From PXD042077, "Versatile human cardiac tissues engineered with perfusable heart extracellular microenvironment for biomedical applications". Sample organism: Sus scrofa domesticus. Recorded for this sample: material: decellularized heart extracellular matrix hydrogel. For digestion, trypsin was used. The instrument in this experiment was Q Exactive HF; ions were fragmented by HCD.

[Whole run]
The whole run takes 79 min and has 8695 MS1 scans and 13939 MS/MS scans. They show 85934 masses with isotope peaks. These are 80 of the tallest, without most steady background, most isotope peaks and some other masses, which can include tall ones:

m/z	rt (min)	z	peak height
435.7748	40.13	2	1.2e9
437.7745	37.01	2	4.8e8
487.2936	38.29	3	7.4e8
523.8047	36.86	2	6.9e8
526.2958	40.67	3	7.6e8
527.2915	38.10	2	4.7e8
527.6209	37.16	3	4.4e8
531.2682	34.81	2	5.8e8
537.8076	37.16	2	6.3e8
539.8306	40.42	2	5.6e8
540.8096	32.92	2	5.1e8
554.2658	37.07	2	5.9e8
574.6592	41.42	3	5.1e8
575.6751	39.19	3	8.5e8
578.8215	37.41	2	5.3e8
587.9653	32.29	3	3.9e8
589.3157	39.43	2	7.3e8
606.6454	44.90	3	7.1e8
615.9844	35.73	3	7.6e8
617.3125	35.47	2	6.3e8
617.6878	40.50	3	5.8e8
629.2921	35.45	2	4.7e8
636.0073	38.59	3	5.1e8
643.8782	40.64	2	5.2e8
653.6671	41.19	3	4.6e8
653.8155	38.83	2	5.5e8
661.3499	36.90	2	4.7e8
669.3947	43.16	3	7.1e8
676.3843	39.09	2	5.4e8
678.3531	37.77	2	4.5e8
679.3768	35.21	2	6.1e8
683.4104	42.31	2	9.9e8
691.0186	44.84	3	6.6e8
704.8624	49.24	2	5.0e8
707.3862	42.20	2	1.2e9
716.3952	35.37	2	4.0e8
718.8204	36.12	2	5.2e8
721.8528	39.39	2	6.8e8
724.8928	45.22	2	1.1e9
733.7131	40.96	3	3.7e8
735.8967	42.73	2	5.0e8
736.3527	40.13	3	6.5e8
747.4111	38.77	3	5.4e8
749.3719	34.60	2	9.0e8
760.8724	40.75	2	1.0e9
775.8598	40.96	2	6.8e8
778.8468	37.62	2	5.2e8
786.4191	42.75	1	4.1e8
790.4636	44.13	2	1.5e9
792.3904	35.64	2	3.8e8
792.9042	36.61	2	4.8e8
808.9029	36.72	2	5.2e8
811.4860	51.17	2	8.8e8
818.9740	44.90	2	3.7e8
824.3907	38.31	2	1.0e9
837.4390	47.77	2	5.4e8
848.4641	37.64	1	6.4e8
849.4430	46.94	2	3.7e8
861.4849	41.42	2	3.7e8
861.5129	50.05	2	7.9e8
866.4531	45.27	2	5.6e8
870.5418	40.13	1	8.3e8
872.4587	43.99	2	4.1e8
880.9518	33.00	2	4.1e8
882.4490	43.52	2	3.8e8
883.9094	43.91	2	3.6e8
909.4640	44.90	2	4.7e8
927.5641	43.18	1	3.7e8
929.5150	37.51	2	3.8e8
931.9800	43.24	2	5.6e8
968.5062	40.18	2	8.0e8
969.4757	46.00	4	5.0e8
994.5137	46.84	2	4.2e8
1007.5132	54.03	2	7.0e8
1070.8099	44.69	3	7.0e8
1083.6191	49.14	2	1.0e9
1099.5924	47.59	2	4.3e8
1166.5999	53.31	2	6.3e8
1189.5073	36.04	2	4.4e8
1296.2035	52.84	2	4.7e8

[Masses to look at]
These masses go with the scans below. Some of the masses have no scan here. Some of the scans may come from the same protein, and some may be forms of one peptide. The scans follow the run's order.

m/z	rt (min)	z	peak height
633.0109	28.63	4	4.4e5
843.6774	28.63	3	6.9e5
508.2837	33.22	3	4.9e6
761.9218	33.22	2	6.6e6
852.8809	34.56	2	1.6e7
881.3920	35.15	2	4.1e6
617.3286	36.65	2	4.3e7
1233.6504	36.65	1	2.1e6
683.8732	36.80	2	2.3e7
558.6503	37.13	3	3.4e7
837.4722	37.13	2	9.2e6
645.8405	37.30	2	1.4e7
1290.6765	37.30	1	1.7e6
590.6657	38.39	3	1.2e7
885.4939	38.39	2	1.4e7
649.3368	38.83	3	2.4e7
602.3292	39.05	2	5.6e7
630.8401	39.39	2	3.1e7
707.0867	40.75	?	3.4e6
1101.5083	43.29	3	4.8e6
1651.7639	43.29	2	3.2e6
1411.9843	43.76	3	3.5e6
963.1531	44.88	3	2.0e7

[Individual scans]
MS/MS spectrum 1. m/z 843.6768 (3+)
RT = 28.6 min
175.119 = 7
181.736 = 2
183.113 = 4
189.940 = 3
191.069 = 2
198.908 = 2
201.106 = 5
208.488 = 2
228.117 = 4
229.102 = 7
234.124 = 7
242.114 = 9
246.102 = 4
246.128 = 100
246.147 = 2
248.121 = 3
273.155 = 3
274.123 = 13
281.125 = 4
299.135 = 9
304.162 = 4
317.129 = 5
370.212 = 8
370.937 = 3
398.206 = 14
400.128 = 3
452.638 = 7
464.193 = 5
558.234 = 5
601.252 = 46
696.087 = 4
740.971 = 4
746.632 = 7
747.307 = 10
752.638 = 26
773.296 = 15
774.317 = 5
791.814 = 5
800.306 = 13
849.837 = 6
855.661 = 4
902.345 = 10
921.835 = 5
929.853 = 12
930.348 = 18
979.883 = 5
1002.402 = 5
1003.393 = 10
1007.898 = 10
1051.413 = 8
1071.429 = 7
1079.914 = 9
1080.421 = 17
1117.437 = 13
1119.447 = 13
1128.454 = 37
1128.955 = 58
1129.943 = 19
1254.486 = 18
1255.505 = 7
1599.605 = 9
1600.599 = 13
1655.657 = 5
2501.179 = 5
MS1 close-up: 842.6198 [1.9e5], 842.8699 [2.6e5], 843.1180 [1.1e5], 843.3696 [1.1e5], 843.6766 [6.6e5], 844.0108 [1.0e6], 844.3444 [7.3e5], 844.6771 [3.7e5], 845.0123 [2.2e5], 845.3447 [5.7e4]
What each peak is:
y1: 175.119
y2: 304.162
y3: 464.193
y4: 601.252
y6: 773.296
y7: 902.345
y8: 1003.393
y9: 1117.437
y10: 1254.486
y13: 1599.605
y13++: 800.306
y14++: 849.837
y15++: 929.853
y17++: 1007.898
y18++: 1051.413
y19++: 1079.914
y20++: 1128.454
y20+++: 752.638
b2: 274.123
y19-NH3++: 1071.429
y20-H2O++: 1119.447
a2: 246.128
PGS internal: 242.114
PGSG internal: 299.135
GVC[Carbamidomethyl] internal: 317.129
PGSGV internal: 398.206
PGSGVC[Carbamidomethyl] internal: 558.234
y15++ isotope: 930.348
y19++ isotope: 1080.421
y20++ isotope: 1128.955
y13 isotope: 1600.599
Putative peptide: C[Carbamidomethyl]LPGSGVC[Carbamidomethyl]VGC[Carbamidomethyl]QHNTEGDHC[Carbamidomethyl]ER (very strong)
Source protein: Laminin subunit alpha-5 (A0A480MW82)

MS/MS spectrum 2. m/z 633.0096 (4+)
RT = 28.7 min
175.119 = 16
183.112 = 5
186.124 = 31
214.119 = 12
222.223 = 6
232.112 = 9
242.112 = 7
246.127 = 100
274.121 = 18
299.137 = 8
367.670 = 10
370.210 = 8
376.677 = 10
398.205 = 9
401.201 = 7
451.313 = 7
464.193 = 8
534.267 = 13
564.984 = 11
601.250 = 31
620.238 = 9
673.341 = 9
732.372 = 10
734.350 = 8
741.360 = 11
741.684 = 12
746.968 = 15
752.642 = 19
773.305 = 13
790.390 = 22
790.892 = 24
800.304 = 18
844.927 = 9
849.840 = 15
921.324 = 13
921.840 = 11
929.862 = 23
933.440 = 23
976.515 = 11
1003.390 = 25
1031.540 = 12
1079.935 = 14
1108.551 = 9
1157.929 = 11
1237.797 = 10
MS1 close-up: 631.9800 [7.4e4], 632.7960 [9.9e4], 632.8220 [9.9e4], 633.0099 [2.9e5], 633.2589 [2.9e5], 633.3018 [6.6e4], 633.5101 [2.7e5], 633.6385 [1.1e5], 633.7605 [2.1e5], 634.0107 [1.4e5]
The same neutral mass as scan 1, at another charge and at about the same time. Shared peaks include that scan's y4, y6, y8, y13++, y14++, y15++, y19++ and y20+++.
What each peak is:
y1: 175.119
y3: 464.193
y4: 601.250
y6: 773.305
y8: 1003.390
y13++: 800.304
y14++: 849.840
y15++: 929.862
y15+++: 620.238
y19++: 1079.935
y20+++: 752.642
b2: 274.121
a2: 246.127
PGS internal: 242.112
PGSG internal: 299.137
PGSGV internal: 398.205
Putative peptide: C[Carbamidomethyl]LPGSGVC[Carbamidomethyl]VGC[Carbamidomethyl]QHNTEGDHC[Carbamidomethyl]ER (strong)
Source protein: Laminin subunit alpha-5 (A0A480MW82)

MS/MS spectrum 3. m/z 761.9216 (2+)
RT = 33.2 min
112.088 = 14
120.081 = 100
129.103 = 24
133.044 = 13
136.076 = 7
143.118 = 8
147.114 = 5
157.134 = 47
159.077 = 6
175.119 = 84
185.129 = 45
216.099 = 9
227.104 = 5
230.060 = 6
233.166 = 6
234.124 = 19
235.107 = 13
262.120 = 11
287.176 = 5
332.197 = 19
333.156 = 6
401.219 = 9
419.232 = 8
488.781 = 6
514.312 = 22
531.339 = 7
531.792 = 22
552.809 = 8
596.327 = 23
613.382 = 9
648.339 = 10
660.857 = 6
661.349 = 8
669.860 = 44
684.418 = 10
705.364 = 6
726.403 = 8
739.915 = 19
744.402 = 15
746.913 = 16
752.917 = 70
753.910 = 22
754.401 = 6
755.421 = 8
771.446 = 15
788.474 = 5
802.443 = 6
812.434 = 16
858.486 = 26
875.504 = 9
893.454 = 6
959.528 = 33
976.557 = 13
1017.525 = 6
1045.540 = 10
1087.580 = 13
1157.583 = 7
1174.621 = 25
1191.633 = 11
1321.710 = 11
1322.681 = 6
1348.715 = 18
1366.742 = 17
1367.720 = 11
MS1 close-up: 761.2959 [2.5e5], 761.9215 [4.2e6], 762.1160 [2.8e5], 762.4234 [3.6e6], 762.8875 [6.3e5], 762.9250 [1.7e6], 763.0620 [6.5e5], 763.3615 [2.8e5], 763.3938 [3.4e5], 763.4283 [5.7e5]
What each peak is:
y1: 175.119
y4: 531.339
y7: 788.474
y8: 875.504
y9: 976.557
y9++: 488.781
y10++: 552.809
y11: 1191.633
y11++: 596.327
y12++: 669.860
y13++: 726.403
b2: 185.129
b3: 332.197
b4: 419.232
b6: 648.339
b13: 1348.715
y4-NH3: 514.312
y5-NH3: 613.382
y6-NH3: 684.418
y7-NH3: 771.446
y8-NH3: 858.486
y9-NH3: 959.528
y10-NH3: 1087.580
y12-H2O++: 660.857
y12-NH3++: 661.349
b4-H2O: 401.219
b12-H2O: 1174.621
a2: 157.134
prec-H2O++: 752.917
SA internal: 159.077
SQ internal: 216.099
FS internal: 235.107
imm R-NH3: 112.088
imm F: 120.081
Putative peptide: ALFSQTSSAVSLRR (very strong)
Source protein: Laminin subunit alpha-5 (A0A480MW82)

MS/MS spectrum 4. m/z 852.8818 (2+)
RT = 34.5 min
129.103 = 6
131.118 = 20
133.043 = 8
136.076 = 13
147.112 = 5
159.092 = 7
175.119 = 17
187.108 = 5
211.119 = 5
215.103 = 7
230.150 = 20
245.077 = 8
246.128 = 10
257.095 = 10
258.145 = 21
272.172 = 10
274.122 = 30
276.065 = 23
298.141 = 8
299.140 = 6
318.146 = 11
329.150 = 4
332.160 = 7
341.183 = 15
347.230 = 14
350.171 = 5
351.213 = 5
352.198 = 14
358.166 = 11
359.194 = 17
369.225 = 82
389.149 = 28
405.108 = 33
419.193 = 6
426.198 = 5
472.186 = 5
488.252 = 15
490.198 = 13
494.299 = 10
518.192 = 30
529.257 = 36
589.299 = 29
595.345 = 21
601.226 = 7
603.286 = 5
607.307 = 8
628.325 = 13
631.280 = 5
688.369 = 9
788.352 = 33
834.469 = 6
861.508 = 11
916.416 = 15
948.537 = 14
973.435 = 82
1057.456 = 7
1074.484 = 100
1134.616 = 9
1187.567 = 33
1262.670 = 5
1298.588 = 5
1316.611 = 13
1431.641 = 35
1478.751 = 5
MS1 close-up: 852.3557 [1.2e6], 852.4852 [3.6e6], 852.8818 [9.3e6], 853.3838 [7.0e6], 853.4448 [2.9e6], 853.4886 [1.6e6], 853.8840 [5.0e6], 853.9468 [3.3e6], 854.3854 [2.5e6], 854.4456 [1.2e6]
What each peak is:
y1: 175.119
y2: 272.172
y3: 369.225
y4: 529.257
y5: 628.325
y6: 788.352
y7: 916.416
y8: 973.435
y9: 1074.484
y10: 1187.567
y11: 1316.611
y12: 1431.641
b2: 274.122
b3: 389.149
b4: 518.192
b5: 631.280
y3-H2O: 351.213
y3-NH3: 352.198
y9-NH3: 1057.456
a2: 246.128
a4: 490.198
a5: 603.286
DE internal: 245.077
C[Carbamidomethyl]D internal: 276.065
C[Carbamidomethyl]DE internal: 405.108
imm C(cam): 133.043
Putative peptide: LC[Carbamidomethyl]DELTGQC[Carbamidomethyl]VC[Carbamidomethyl]PPR (very strong)
Source protein: Laminin subunit alpha-5 (A0A480MW82)

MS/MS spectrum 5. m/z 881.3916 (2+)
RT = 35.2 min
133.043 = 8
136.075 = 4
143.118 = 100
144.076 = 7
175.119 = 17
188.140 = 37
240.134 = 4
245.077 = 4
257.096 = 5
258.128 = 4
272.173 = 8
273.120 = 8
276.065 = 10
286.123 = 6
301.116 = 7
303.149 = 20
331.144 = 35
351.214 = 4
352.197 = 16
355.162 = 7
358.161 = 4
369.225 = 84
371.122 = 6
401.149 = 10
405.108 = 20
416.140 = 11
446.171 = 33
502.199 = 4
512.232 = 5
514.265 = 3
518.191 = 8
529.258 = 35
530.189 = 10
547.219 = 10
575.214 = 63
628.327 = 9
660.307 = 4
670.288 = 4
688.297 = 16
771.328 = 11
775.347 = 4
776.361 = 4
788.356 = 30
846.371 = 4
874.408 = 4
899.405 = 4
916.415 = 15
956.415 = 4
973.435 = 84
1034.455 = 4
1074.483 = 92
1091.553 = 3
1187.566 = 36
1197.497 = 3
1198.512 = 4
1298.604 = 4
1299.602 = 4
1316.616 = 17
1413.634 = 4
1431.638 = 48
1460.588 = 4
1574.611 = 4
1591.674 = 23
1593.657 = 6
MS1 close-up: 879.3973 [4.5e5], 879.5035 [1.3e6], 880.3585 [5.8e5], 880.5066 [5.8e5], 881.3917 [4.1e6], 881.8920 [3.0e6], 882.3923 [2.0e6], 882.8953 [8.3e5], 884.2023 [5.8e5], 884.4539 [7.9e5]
Compared with scan 4, the neutral mass is about 57.02 Da heavier. The peaks in common include that scan's y5, y6, y7, y8, y9, y10, y11 and y12. Moved by the same mass: that scan's b2 to 331.144, b3 to 446.171, b4 to 575.214, b5 to 688.297.
What each peak is:
y1: 175.119
y2: 272.173
y3: 369.225
y4: 529.258
y5: 628.327
y6: 788.356
y7: 916.415
y8: 973.435
y9: 1074.483
y10: 1187.566
y11: 1316.616
y12: 1431.638
y13: 1591.674
b2: 331.144
b3: 446.171
b4: 575.214
b5: 688.297
b7: 846.371
y3-H2O: 351.214
y3-NH3: 352.197
y4-NH3: 512.232
y11-H2O: 1298.604
y12-H2O: 1413.634
b5-H2O: 670.288
b8-H2O: 956.415
a1: 143.118
a2: 303.149
a4: 547.219
a5: 660.307
DE internal: 245.077
C[Carbamidomethyl]D internal: 276.065
DEL internal: 358.161
C[Carbamidomethyl]DE internal: 405.108
C[Carbamidomethyl]DEL internal: 518.191
imm C(cam): 133.043
y11-H2O isotope: 1299.602
Putative peptide: [Carbamidomethyl]-LC[Carbamidomethyl]DELTGQC[Carbamidomethyl]VC[Carbamidomethyl]PPR (strong)
Source protein: Laminin subunit alpha-5 (A0A480MW82)

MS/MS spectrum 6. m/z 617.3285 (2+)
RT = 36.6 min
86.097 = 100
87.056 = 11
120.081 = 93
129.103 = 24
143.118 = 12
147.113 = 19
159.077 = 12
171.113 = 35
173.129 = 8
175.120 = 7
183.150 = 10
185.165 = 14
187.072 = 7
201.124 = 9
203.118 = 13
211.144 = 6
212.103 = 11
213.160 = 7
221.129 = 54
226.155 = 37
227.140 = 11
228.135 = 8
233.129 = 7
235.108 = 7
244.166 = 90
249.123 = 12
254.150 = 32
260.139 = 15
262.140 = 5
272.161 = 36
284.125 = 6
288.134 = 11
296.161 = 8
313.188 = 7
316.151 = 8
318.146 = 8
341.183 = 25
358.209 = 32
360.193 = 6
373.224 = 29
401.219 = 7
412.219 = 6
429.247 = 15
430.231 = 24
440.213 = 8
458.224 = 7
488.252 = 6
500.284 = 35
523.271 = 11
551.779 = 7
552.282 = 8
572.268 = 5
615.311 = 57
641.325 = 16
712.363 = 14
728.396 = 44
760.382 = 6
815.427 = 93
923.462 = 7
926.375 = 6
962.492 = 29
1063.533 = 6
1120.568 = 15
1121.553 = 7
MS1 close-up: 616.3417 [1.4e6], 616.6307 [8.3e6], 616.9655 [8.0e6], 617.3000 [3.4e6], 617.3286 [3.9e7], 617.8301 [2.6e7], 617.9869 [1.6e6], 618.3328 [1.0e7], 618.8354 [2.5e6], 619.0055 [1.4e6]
What each peak is:
y1: 147.113
y2: 244.166
y3: 358.209
y4: 429.247
y5: 500.284
y6: 615.311
y7: 728.396
y8: 815.427
y9: 962.492
y11: 1120.568
b2: 171.113
b3: 272.161
y1-H2O: 129.103
y2-H2O: 226.155
y2-NH3: 227.140
y3-NH3: 341.183
y4-NH3: 412.219
y10-H2O++: 523.271
y11-H2O++: 551.779
b3-H2O: 254.150
b4-H2O: 401.219
b5-H2O: 488.252
a2: 143.118
GT internal: 159.077
SL-CO internal: 173.129
DA internal: 187.072
SL internal: 201.124
NP internal: 212.103
TF-CO internal: 221.129
FS internal: 235.108
TF internal: 249.123
SLD internal: 316.151
imm L/I: 86.097
imm N: 87.056
imm F: 120.081
y11-H2O++ isotope: 552.282
Putative peptide: LGTFSLDAANPK (very strong)
Source protein: Laminin subunit alpha-5 (A0A480MW82)

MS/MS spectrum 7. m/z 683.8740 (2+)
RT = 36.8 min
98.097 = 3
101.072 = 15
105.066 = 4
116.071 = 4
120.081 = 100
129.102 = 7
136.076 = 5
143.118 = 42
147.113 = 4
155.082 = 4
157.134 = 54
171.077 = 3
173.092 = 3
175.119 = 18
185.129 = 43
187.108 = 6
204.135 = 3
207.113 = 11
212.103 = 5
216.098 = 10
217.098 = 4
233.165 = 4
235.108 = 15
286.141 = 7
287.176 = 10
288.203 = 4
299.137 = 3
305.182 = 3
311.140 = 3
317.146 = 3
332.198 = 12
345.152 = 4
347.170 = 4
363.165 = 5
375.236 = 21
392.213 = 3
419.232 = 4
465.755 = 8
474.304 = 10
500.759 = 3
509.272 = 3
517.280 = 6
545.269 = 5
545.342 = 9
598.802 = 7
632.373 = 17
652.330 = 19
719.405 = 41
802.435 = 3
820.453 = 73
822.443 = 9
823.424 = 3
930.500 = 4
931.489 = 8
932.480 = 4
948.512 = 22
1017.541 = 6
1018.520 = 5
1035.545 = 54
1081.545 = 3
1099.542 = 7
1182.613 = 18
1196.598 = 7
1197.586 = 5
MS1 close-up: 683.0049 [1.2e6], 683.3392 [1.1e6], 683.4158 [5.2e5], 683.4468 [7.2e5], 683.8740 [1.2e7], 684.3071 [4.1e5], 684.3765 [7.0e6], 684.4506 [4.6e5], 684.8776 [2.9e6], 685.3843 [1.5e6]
Compared with scan 3, this peptide measures about 156.10 Da lighter. Shared peaks include that scan's b2, b3, b4 and y1. Moved by the same mass: that scan's y4 to 375.236 (y3 here), y7 to 632.373 (y6 here), y8 to 719.405 (y7 here), y9 to 820.453 (y8 here), y11 to 1035.545 (y10 here).
What each peak is:
y1: 175.119
y2: 288.203
y3: 375.236
y4: 474.304
y5: 545.342
y6: 632.373
y7: 719.405
y8: 820.453
y9: 948.512
y10: 1035.545
y11: 1182.613
b2: 185.129
b3: 332.198
b4: 419.232
y9-H2O: 930.500
y9-NH3: 931.489
y9-H2O++: 465.755
y10-H2O: 1017.541
y10-NH3: 1018.520
y10-H2O++: 509.272
a2: 157.134
VS internal: 187.108
FS-CO internal: 207.113
SQ internal: 216.098
FS-H2O internal: 217.098
FS internal: 235.108
SQT-H2O internal: 299.137
SQT internal: 317.146
FSQ internal: 363.165
imm Q: 101.072
imm F: 120.081
Putative peptide: ALFSQTSSAVSLR (very strong)
Source protein: Laminin subunit alpha-5 (A0A480MW82)

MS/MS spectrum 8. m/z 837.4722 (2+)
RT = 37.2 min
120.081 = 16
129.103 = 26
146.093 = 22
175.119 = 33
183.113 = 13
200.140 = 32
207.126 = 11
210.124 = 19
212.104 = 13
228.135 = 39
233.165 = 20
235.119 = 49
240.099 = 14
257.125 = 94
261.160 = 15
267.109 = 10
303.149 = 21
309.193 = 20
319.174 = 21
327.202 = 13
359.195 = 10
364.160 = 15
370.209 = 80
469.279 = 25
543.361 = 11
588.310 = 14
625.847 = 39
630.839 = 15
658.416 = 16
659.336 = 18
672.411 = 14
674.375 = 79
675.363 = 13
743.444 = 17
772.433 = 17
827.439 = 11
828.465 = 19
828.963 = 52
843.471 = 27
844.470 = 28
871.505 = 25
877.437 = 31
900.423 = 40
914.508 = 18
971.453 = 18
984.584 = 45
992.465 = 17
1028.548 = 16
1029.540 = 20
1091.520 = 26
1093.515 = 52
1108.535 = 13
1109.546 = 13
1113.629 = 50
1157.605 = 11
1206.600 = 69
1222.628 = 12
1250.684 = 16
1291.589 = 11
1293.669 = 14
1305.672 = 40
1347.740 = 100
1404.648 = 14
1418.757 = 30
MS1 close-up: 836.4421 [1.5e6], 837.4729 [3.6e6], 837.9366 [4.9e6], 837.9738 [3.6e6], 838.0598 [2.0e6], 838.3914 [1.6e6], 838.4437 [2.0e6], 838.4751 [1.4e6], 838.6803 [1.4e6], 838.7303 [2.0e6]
What each peak is:
y1: 175.119
y5: 543.361
y6: 672.411
y7: 743.444
y8: 871.505
y9: 984.584
y10: 1113.629
y11: 1250.684
y11++: 625.847
y12: 1347.740
y12++: 674.375
b2: 228.135
b3: 327.202
b2-H2O: 210.124
b3-H2O: 309.193
a2: 200.140
prec-H2O++: 828.465
prec-NH3++: 828.963
PHE internal: 364.160
Putative peptide: QVVPHELQAEAALLR (very strong)
Source protein: Laminin subunit alpha-5 (A0A480MW82)
Likely co-fragmented peptide: FLEQQNAALAAEVNR, 2+, precursor 837.44. Ions: b2 261.160, y5 588.310, y7 772.433, y8 843.471, y9 914.508, y10 1028.548, b11 1157.605

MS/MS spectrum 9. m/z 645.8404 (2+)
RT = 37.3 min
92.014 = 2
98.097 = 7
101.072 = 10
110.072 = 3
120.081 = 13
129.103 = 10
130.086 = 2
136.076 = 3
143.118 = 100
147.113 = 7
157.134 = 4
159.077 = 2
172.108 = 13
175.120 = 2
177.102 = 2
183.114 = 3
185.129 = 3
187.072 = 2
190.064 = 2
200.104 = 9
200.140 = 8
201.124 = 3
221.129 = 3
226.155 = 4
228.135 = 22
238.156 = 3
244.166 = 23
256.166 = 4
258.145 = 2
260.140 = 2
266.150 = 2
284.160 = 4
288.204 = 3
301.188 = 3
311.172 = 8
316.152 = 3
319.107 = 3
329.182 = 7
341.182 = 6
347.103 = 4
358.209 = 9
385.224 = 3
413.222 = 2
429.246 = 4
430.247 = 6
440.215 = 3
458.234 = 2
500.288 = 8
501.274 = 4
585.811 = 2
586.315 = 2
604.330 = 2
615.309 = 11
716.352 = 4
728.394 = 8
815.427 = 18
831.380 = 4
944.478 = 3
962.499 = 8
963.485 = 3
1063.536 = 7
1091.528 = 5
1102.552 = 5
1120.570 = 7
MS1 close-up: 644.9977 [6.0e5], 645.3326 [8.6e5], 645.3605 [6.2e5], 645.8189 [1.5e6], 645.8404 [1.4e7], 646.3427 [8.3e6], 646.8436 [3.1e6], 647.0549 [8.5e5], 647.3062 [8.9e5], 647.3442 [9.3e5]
Against scan 6, the neutral mass is about 57.02 Da heavier. Shared peaks include scan 6's y3, y4, y5, y6, y7, y8, y9 and y11. Moved by the same mass: that scan's b2 to 228.135, b3 to 329.182.
What each peak is:
y1: 147.113
y2: 244.166
y3: 358.209
y4: 429.246
y5: 500.288
y6: 615.309
y7: 728.394
y8: 815.427
y9: 962.499
y10: 1063.536
y11: 1120.570
b2: 228.135
b3: 329.182
y1-H2O: 129.103
y1-NH3: 130.086
y2-H2O: 226.155
y3-NH3: 341.182
y9-H2O: 944.478
y11-H2O: 1102.552
b3-H2O: 311.172
a1: 143.118
a2: 200.140
a3: 301.188
GT internal: 159.077
SL-H2O internal: 183.114
DA internal: 187.072
SL internal: 201.124
SLD internal: 316.152
imm F: 120.081
Putative peptide: [Carbamidomethyl]-LGTFSLDAANPK (strong)
Source protein: Laminin subunit alpha-5 (A0A480MW82)

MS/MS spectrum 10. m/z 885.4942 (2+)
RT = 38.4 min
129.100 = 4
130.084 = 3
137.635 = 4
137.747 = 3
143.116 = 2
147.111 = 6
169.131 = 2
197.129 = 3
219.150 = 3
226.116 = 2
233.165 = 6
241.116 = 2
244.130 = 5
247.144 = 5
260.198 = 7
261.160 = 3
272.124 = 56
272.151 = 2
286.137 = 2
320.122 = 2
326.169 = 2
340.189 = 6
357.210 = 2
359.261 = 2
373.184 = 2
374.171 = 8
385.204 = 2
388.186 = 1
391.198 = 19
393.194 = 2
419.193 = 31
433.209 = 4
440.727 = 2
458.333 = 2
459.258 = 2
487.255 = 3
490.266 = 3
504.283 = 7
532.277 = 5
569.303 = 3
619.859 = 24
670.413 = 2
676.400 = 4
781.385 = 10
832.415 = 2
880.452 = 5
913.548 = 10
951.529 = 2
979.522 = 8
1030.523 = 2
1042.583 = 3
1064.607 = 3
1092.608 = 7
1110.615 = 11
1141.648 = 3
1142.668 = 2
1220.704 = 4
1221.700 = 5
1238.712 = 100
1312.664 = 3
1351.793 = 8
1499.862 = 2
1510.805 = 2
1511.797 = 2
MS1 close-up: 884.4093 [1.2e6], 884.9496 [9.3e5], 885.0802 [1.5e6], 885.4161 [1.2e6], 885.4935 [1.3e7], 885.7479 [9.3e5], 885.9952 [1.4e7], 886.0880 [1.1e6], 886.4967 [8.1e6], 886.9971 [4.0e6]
What each peak is:
y1: 147.111
y2: 260.198
y3: 359.261
y4: 458.333
y6: 670.413
y8: 913.548
y9: 1042.583
y10: 1141.648
y11: 1238.712
y11++: 619.859
y12: 1351.793
y12++: 676.400
b3: 272.124
b4: 419.193
b5: 532.277
b12: 1312.664
b14: 1510.805
y1-NH3: 130.084
y11-H2O: 1220.704
y11-NH3: 1221.700
a3: 244.130
a4: 391.198
a5: 504.283
PV internal: 197.129
VF-CO internal: 219.150
FI-CO internal: 233.165
VF internal: 247.144
FI internal: 261.160
PVE internal: 326.169
ESR internal: 373.184
PVESR internal: 569.303
b14 isotope: 1511.797
Putative peptide: GDVFIPVESRPDVVLK (very strong)
Source protein: Laminin subunit alpha-5 (A0A480MW82)

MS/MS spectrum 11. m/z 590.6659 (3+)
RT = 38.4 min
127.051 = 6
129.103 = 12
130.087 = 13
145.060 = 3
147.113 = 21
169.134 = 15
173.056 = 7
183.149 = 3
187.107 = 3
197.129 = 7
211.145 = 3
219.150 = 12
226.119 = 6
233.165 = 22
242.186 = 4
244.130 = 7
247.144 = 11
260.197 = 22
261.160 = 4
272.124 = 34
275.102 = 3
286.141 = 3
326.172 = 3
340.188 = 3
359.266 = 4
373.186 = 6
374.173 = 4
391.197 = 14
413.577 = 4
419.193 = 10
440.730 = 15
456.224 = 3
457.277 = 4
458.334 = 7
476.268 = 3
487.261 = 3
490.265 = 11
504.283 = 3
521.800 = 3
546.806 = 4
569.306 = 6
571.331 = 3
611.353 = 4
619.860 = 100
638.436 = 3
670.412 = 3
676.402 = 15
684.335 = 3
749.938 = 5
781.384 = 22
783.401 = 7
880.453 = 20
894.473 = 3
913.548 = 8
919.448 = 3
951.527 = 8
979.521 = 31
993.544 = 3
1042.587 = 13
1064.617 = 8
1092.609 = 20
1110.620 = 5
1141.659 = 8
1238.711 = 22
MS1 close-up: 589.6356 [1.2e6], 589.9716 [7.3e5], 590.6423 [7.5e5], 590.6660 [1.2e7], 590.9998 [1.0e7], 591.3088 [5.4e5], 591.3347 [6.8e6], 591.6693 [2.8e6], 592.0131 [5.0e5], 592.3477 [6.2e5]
Same neutral mass as scan 10, in a different charge state and at about the same time. The peaks in common include that scan's y4, y6, y8, y9, y10, y11, y11++ and y12++.
What each peak is:
y1: 147.113
y2: 260.197
y3: 359.266
y4: 458.334
y6: 670.412
y8: 913.548
y8++: 457.277
y9: 1042.587
y9++: 521.800
y10: 1141.659
y10++: 571.331
y11: 1238.711
y11++: 619.860
y12++: 676.402
y13++: 749.938
b2: 173.056
b3: 272.124
b4: 419.193
y1-H2O: 129.103
y1-NH3: 130.087
y2-H2O: 242.186
a2: 145.060
a3: 244.130
a4: 391.197
PV-CO internal: 169.134
IP-CO internal: 183.149
PV internal: 197.129
IP internal: 211.145
VF-CO internal: 219.150
FI-CO internal: 233.165
VF internal: 247.144
FI internal: 261.160
PVE internal: 326.172
ESR internal: 373.186
SRPD internal: 456.224
PVESR internal: 569.306
Putative peptide: GDVFIPVESRPDVVLK (very strong)
Source protein: Laminin subunit alpha-5 (A0A480MW82)

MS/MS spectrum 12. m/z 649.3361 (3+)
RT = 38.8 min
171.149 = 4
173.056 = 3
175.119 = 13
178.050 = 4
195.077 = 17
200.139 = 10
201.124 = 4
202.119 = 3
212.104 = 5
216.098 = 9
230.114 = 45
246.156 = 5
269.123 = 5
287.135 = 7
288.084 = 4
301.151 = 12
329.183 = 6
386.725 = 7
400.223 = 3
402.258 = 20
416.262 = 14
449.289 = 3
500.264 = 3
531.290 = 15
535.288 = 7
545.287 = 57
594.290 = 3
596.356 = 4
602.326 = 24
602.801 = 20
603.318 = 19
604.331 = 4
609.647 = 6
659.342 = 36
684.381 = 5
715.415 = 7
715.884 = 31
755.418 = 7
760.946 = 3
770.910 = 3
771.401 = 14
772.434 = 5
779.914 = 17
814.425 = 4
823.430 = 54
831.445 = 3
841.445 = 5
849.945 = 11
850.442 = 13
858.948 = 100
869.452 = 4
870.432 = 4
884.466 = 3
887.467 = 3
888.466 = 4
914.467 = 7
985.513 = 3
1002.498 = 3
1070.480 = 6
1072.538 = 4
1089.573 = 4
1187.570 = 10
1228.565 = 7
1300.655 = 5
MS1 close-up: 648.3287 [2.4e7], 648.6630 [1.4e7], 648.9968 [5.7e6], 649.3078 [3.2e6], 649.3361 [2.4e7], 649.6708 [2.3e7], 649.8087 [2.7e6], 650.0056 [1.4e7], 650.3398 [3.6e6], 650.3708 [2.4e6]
What each peak is:
y1: 175.119
y2: 246.156
y3: 402.258
y7++: 386.725
y10: 1089.573
y10++: 545.287
y11++: 602.801
y12++: 659.342
y13++: 715.884
y14++: 779.914
y15++: 823.430
y16++: 858.948
b2: 230.114
b3: 301.151
y6-NH3: 684.381
y7-NH3: 755.418
y8-NH3: 884.466
y9-NH3: 985.513
y10-NH3: 1072.538
y11-NH3: 1187.570
y11-NH3++: 594.290
y12-NH3: 1300.655
y14-H2O++: 770.910
y14-NH3++: 771.401
y15-H2O++: 814.425
y16-H2O++: 849.945
y16-NH3++: 850.442
y17-NH3++: 914.467
b2-H2O: 212.104
b12-NH3: 1228.565
a2: 202.119
SQ internal: 216.098
QAS-H2O internal: 269.123
QAS internal: 287.135
SQL internal: 329.183
ASQL internal: 400.223
Putative peptide: TQASQLLDSTEAALDRAR (very strong)
Source protein: Laminin subunit alpha-5 (A0A480MW82)

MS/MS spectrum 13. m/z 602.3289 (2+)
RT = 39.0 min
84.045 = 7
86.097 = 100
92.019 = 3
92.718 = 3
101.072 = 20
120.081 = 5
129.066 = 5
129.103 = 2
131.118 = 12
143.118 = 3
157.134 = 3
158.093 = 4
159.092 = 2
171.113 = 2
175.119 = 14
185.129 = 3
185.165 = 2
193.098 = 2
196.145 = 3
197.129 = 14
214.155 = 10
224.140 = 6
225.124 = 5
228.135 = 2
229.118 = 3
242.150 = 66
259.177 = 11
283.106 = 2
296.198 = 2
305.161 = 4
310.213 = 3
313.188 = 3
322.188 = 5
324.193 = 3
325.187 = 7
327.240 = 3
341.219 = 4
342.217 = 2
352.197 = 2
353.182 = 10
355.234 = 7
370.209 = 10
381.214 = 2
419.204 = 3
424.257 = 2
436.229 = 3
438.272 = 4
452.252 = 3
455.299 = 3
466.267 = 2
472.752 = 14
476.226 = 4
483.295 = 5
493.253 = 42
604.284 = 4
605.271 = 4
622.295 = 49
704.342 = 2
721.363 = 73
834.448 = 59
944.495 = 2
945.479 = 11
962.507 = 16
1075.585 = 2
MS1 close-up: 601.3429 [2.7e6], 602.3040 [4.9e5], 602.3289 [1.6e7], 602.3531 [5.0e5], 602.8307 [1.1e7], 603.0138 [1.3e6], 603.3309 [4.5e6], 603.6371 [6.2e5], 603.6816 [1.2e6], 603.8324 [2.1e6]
What each peak is:
y1: 175.119
y2: 322.188
y3: 436.229
y4: 493.253
y5: 622.295
y6: 721.363
y7: 834.448
y8: 962.507
y9: 1075.585
b2: 129.066
b3: 242.150
b4: 370.209
b5: 483.295
y1-NH3: 158.093
y2-NH3: 305.161
y3-NH3: 419.204
y4-NH3: 476.226
y5-H2O: 604.284
y5-NH3: 605.271
y6-NH3: 704.342
y8-H2O: 944.495
y8-NH3: 945.479
y8-H2O++: 472.752
b3-H2O: 224.140
b4-H2O: 352.197
b4-NH3: 353.182
b5-NH3: 466.267
a2: 101.072
a3: 214.155
a4: 342.217
a5: 455.299
AL-CO internal: 157.134
AL internal: 185.129
VE internal: 229.118
ALQ internal: 313.188
QLV internal: 341.219
LQL internal: 355.234
imm E-H2O: 84.045
imm L/I: 86.097
imm F: 120.081
Putative peptide: GALQLVEGNFR (very strong)
Source protein: Laminin subunit alpha-5 (A0A480MW82)

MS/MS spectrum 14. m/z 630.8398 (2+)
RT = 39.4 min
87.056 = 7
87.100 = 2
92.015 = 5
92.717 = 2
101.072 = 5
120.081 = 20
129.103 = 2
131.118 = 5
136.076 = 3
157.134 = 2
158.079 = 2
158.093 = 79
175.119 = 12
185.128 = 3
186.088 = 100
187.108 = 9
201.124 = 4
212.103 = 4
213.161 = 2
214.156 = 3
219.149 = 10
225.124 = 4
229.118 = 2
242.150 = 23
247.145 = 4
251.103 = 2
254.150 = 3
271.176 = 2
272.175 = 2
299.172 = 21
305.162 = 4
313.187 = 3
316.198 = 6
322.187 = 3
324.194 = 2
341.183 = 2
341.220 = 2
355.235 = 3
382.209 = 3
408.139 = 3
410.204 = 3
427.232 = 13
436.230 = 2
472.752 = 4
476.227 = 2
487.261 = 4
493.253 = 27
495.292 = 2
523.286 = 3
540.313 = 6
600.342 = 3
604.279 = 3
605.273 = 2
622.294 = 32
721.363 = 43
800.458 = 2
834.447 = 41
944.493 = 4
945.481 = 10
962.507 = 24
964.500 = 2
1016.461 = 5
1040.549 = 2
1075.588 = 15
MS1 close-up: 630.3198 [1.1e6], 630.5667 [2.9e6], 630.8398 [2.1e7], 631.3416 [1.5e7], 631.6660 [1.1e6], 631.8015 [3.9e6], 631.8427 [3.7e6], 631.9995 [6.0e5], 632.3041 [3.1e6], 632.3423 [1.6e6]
Compared with scan 13, the neutral mass is about 57.02 Da heavier. Recurring here: scan 13's y2, y3, y4, y5, y6, y7, y8 and y9. Moved by the same mass: scan 13's b2 to 186.088, b3 to 299.172, b4 to 427.232, b5 to 540.313.
What each peak is:
y1: 175.119
y2: 322.187
y3: 436.230
y4: 493.253
y5: 622.294
y6: 721.363
y7: 834.447
y8: 962.507
y9: 1075.588
b2: 186.088
b3: 299.172
b4: 427.232
b5: 540.313
y2-NH3: 305.162
y4-NH3: 476.227
y5-H2O: 604.279
y5-NH3: 605.273
y8-H2O: 944.493
y8-NH3: 945.481
y8-H2O++: 472.752
b4-NH3: 410.204
b5-NH3: 523.286
a1: 87.056
a2: 158.093
a3: 271.176
AL-CO internal: 157.134
AL internal: 185.128
VE-CO internal: 201.124
LV internal: 213.161
LQ-CO internal: 214.156
VE internal: 229.118
LQ internal: 242.150
ALQ internal: 313.187
QLV internal: 341.220
LQL internal: 355.235
imm Q: 101.072
imm F: 120.081
Putative peptide: [Carbamidomethyl]-GALQLVEGNFR (moderate)
Source protein: Laminin subunit alpha-5 (A0A480MW82), if the peptide is right

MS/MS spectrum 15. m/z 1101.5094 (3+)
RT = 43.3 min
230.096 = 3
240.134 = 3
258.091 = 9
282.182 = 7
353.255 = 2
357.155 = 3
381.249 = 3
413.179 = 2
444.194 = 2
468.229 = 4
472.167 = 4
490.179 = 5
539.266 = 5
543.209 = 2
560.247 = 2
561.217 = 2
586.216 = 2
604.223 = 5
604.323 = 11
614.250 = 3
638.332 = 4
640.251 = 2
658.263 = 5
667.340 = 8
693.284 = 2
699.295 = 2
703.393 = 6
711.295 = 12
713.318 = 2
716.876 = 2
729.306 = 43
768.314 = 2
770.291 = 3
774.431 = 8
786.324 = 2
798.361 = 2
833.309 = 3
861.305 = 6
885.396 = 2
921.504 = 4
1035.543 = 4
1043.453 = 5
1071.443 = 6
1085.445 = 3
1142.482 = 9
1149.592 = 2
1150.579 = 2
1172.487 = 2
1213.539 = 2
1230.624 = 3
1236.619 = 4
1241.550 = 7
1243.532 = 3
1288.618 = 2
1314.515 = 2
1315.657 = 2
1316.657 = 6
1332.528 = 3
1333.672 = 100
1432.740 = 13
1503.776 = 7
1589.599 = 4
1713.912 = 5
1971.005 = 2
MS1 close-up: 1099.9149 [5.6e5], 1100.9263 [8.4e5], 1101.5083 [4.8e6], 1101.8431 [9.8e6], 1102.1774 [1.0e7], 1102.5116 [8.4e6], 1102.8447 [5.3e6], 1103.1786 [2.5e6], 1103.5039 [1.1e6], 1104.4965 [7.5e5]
What each peak is:
y5: 604.323
y6: 703.393
y7: 774.431
y8: 921.504
y9: 1035.543
y10: 1149.592
y11: 1236.619
y12: 1333.672
y12++: 667.340
y13: 1432.740
y13++: 716.876
y14: 1503.776
y16: 1713.912
y18: 1971.005
b5: 490.179
b7: 658.263
b8: 729.306
b12: 1172.487
b13: 1332.528
b15: 1589.599
y12-H2O: 1315.657
y12-NH3: 1316.657
b5-H2O: 472.167
b8-H2O: 711.295
b13-H2O: 1314.515
PC[Carbamidomethyl]-CO internal: 230.096
PAA internal: 240.134
PC[Carbamidomethyl] internal: 258.091
PLA internal: 282.182
PLAV internal: 381.249
PSNN internal: 413.179
PC[Carbamidomethyl]VS internal: 444.194
PC[Carbamidomethyl]PL internal: 468.229
PC[Carbamidomethyl]PLA internal: 539.266
PSNNF internal: 560.247
PC[Carbamidomethyl]VSC[Carbamidomethyl] internal: 604.223
PC[Carbamidomethyl]PLAV internal: 638.332
Putative peptide: SGTEDPAAPC[Carbamidomethyl]VSC[Carbamidomethyl]PC[Carbamidomethyl]PLAVPSNNFAVGC[Carbamidomethyl]VLR (very strong)
Source protein: Laminin subunit alpha-5 (A0A480MW82)

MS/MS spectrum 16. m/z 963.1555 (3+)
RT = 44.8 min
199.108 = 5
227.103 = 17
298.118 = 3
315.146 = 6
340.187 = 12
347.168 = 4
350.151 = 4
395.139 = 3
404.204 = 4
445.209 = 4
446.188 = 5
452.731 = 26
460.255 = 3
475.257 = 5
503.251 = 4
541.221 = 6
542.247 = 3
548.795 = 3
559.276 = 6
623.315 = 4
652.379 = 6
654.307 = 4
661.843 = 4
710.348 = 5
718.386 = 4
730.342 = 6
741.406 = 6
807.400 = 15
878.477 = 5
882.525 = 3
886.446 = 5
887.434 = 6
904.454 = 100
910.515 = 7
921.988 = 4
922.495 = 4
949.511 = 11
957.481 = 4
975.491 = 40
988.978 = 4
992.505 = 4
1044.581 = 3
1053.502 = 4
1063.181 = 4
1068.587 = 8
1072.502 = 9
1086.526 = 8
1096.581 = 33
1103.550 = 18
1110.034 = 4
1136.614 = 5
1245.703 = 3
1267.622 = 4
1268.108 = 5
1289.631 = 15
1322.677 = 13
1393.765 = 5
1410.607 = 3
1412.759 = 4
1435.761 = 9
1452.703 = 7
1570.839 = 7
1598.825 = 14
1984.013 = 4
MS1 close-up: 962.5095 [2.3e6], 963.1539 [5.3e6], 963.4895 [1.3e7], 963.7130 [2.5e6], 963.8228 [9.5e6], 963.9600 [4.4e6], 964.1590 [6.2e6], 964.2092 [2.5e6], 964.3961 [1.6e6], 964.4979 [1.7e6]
What each peak is:
y3: 347.168
y4: 460.255
y5: 623.315
y6: 710.348
y7: 807.400
y7++: 404.204
y8: 904.454
y8++: 452.731
y9: 975.491
y10: 1103.550
y11: 1289.631
y12: 1452.703
b6: 652.379
b8: 878.477
b9: 949.511
b9++: 475.257
b10: 1096.581
b10++: 548.795
b12: 1322.677
b12++: 661.843
b13: 1435.761
b13++: 718.386
b14: 1598.825
b17: 1984.013
b17++: 992.505
y8-H2O: 886.446
y8-NH3: 887.434
y10-NH3: 1086.526
y19-NH3++: 1110.034
a10: 1068.587
a14: 1570.839
prec-NH3+++: 957.481
PE-CO internal: 199.108
PE internal: 227.103
WQ internal: 315.146
PEL internal: 340.187
YW internal: 350.151
PEAF internal: 445.209
PELY internal: 503.251
Putative peptide: ADLRPVPEAFPELYWQAPPSYLGDR (very strong)
Source protein: Laminin subunit alpha-5 (A0A480MW82)

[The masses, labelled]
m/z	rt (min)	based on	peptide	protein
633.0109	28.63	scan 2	C[Carbamidomethyl]LPGSGVC[Carbamidomethyl]VGC[Carbamidomethyl]QHNTEGDHC[Carbamidomethyl]ER	Laminin subunit alpha-5 (A0A480MW82)
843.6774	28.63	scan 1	C[Carbamidomethyl]LPGSGVC[Carbamidomethyl]VGC[Carbamidomethyl]QHNTEGDHC[Carbamidomethyl]ER	Laminin subunit alpha-5 (A0A480MW82)
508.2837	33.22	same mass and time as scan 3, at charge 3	ALFSQTSSAVSLRR	Laminin subunit alpha-5 (A0A480MW82)
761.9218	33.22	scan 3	ALFSQTSSAVSLRR	Laminin subunit alpha-5 (A0A480MW82)
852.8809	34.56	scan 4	LC[Carbamidomethyl]DELTGQC[Carbamidomethyl]VC[Carbamidomethyl]PPR	Laminin subunit alpha-5 (A0A480MW82)
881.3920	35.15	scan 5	[Carbamidomethyl]-LC[Carbamidomethyl]DELTGQC[Carbamidomethyl]VC[Carbamidomethyl]PPR	Laminin subunit alpha-5 (A0A480MW82)
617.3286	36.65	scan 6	LGTFSLDAANPK	Laminin subunit alpha-5 (A0A480MW82)
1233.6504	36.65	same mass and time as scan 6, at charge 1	LGTFSLDAANPK	Laminin subunit alpha-5 (A0A480MW82)
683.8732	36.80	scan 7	ALFSQTSSAVSLR	Laminin subunit alpha-5 (A0A480MW82)
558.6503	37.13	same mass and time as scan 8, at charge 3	QVVPHELQAEAALLR	Laminin subunit alpha-5 (A0A480MW82)
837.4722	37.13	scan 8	QVVPHELQAEAALLR	Laminin subunit alpha-5 (A0A480MW82)
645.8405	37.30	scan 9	[Carbamidomethyl]-LGTFSLDAANPK	Laminin subunit alpha-5 (A0A480MW82)
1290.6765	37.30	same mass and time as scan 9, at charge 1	[Carbamidomethyl]-LGTFSLDAANPK	Laminin subunit alpha-5 (A0A480MW82)
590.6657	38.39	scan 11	GDVFIPVESRPDVVLK	Laminin subunit alpha-5 (A0A480MW82)
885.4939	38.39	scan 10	GDVFIPVESRPDVVLK	Laminin subunit alpha-5 (A0A480MW82)
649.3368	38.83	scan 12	TQASQLLDSTEAALDRAR	Laminin subunit alpha-5 (A0A480MW82)
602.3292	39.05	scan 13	GALQLVEGNFR	Laminin subunit alpha-5 (A0A480MW82)
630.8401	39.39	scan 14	[Carbamidomethyl]-GALQLVEGNFR (uncertain)	Laminin subunit alpha-5 (A0A480MW82), if the peptide is right
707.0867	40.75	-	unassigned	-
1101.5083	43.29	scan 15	SGTEDPAAPC[Carbamidomethyl]VSC[Carbamidomethyl]PC[Carbamidomethyl]PLAVPSNNFAVGC[Carbamidomethyl]VLR	Laminin subunit alpha-5 (A0A480MW82)
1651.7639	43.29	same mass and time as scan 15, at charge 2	SGTEDPAAPC[Carbamidomethyl]VSC[Carbamidomethyl]PC[Carbamidomethyl]PLAVPSNNFAVGC[Carbamidomethyl]VLR	Laminin subunit alpha-5 (A0A480MW82)
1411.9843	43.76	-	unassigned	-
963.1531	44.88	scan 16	ADLRPVPEAFPELYWQAPPSYLGDR	Laminin subunit alpha-5 (A0A480MW82)

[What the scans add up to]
- Scans 1, 2, 3, 4, 5, 6, 7, 8, 9, 10, 11, 12, 13, 15 and 16: 11 peptides of Laminin subunit alpha-5 (A0A480MW82). These scans cover residues 1487-1500, 1609-1620, 1658-1697, 1716-1731, 1753-1763, 1790-1803, 1866-1887, 1895-1925 and 2254-2271 of its 3695 residues. Scan 14 may belong here too.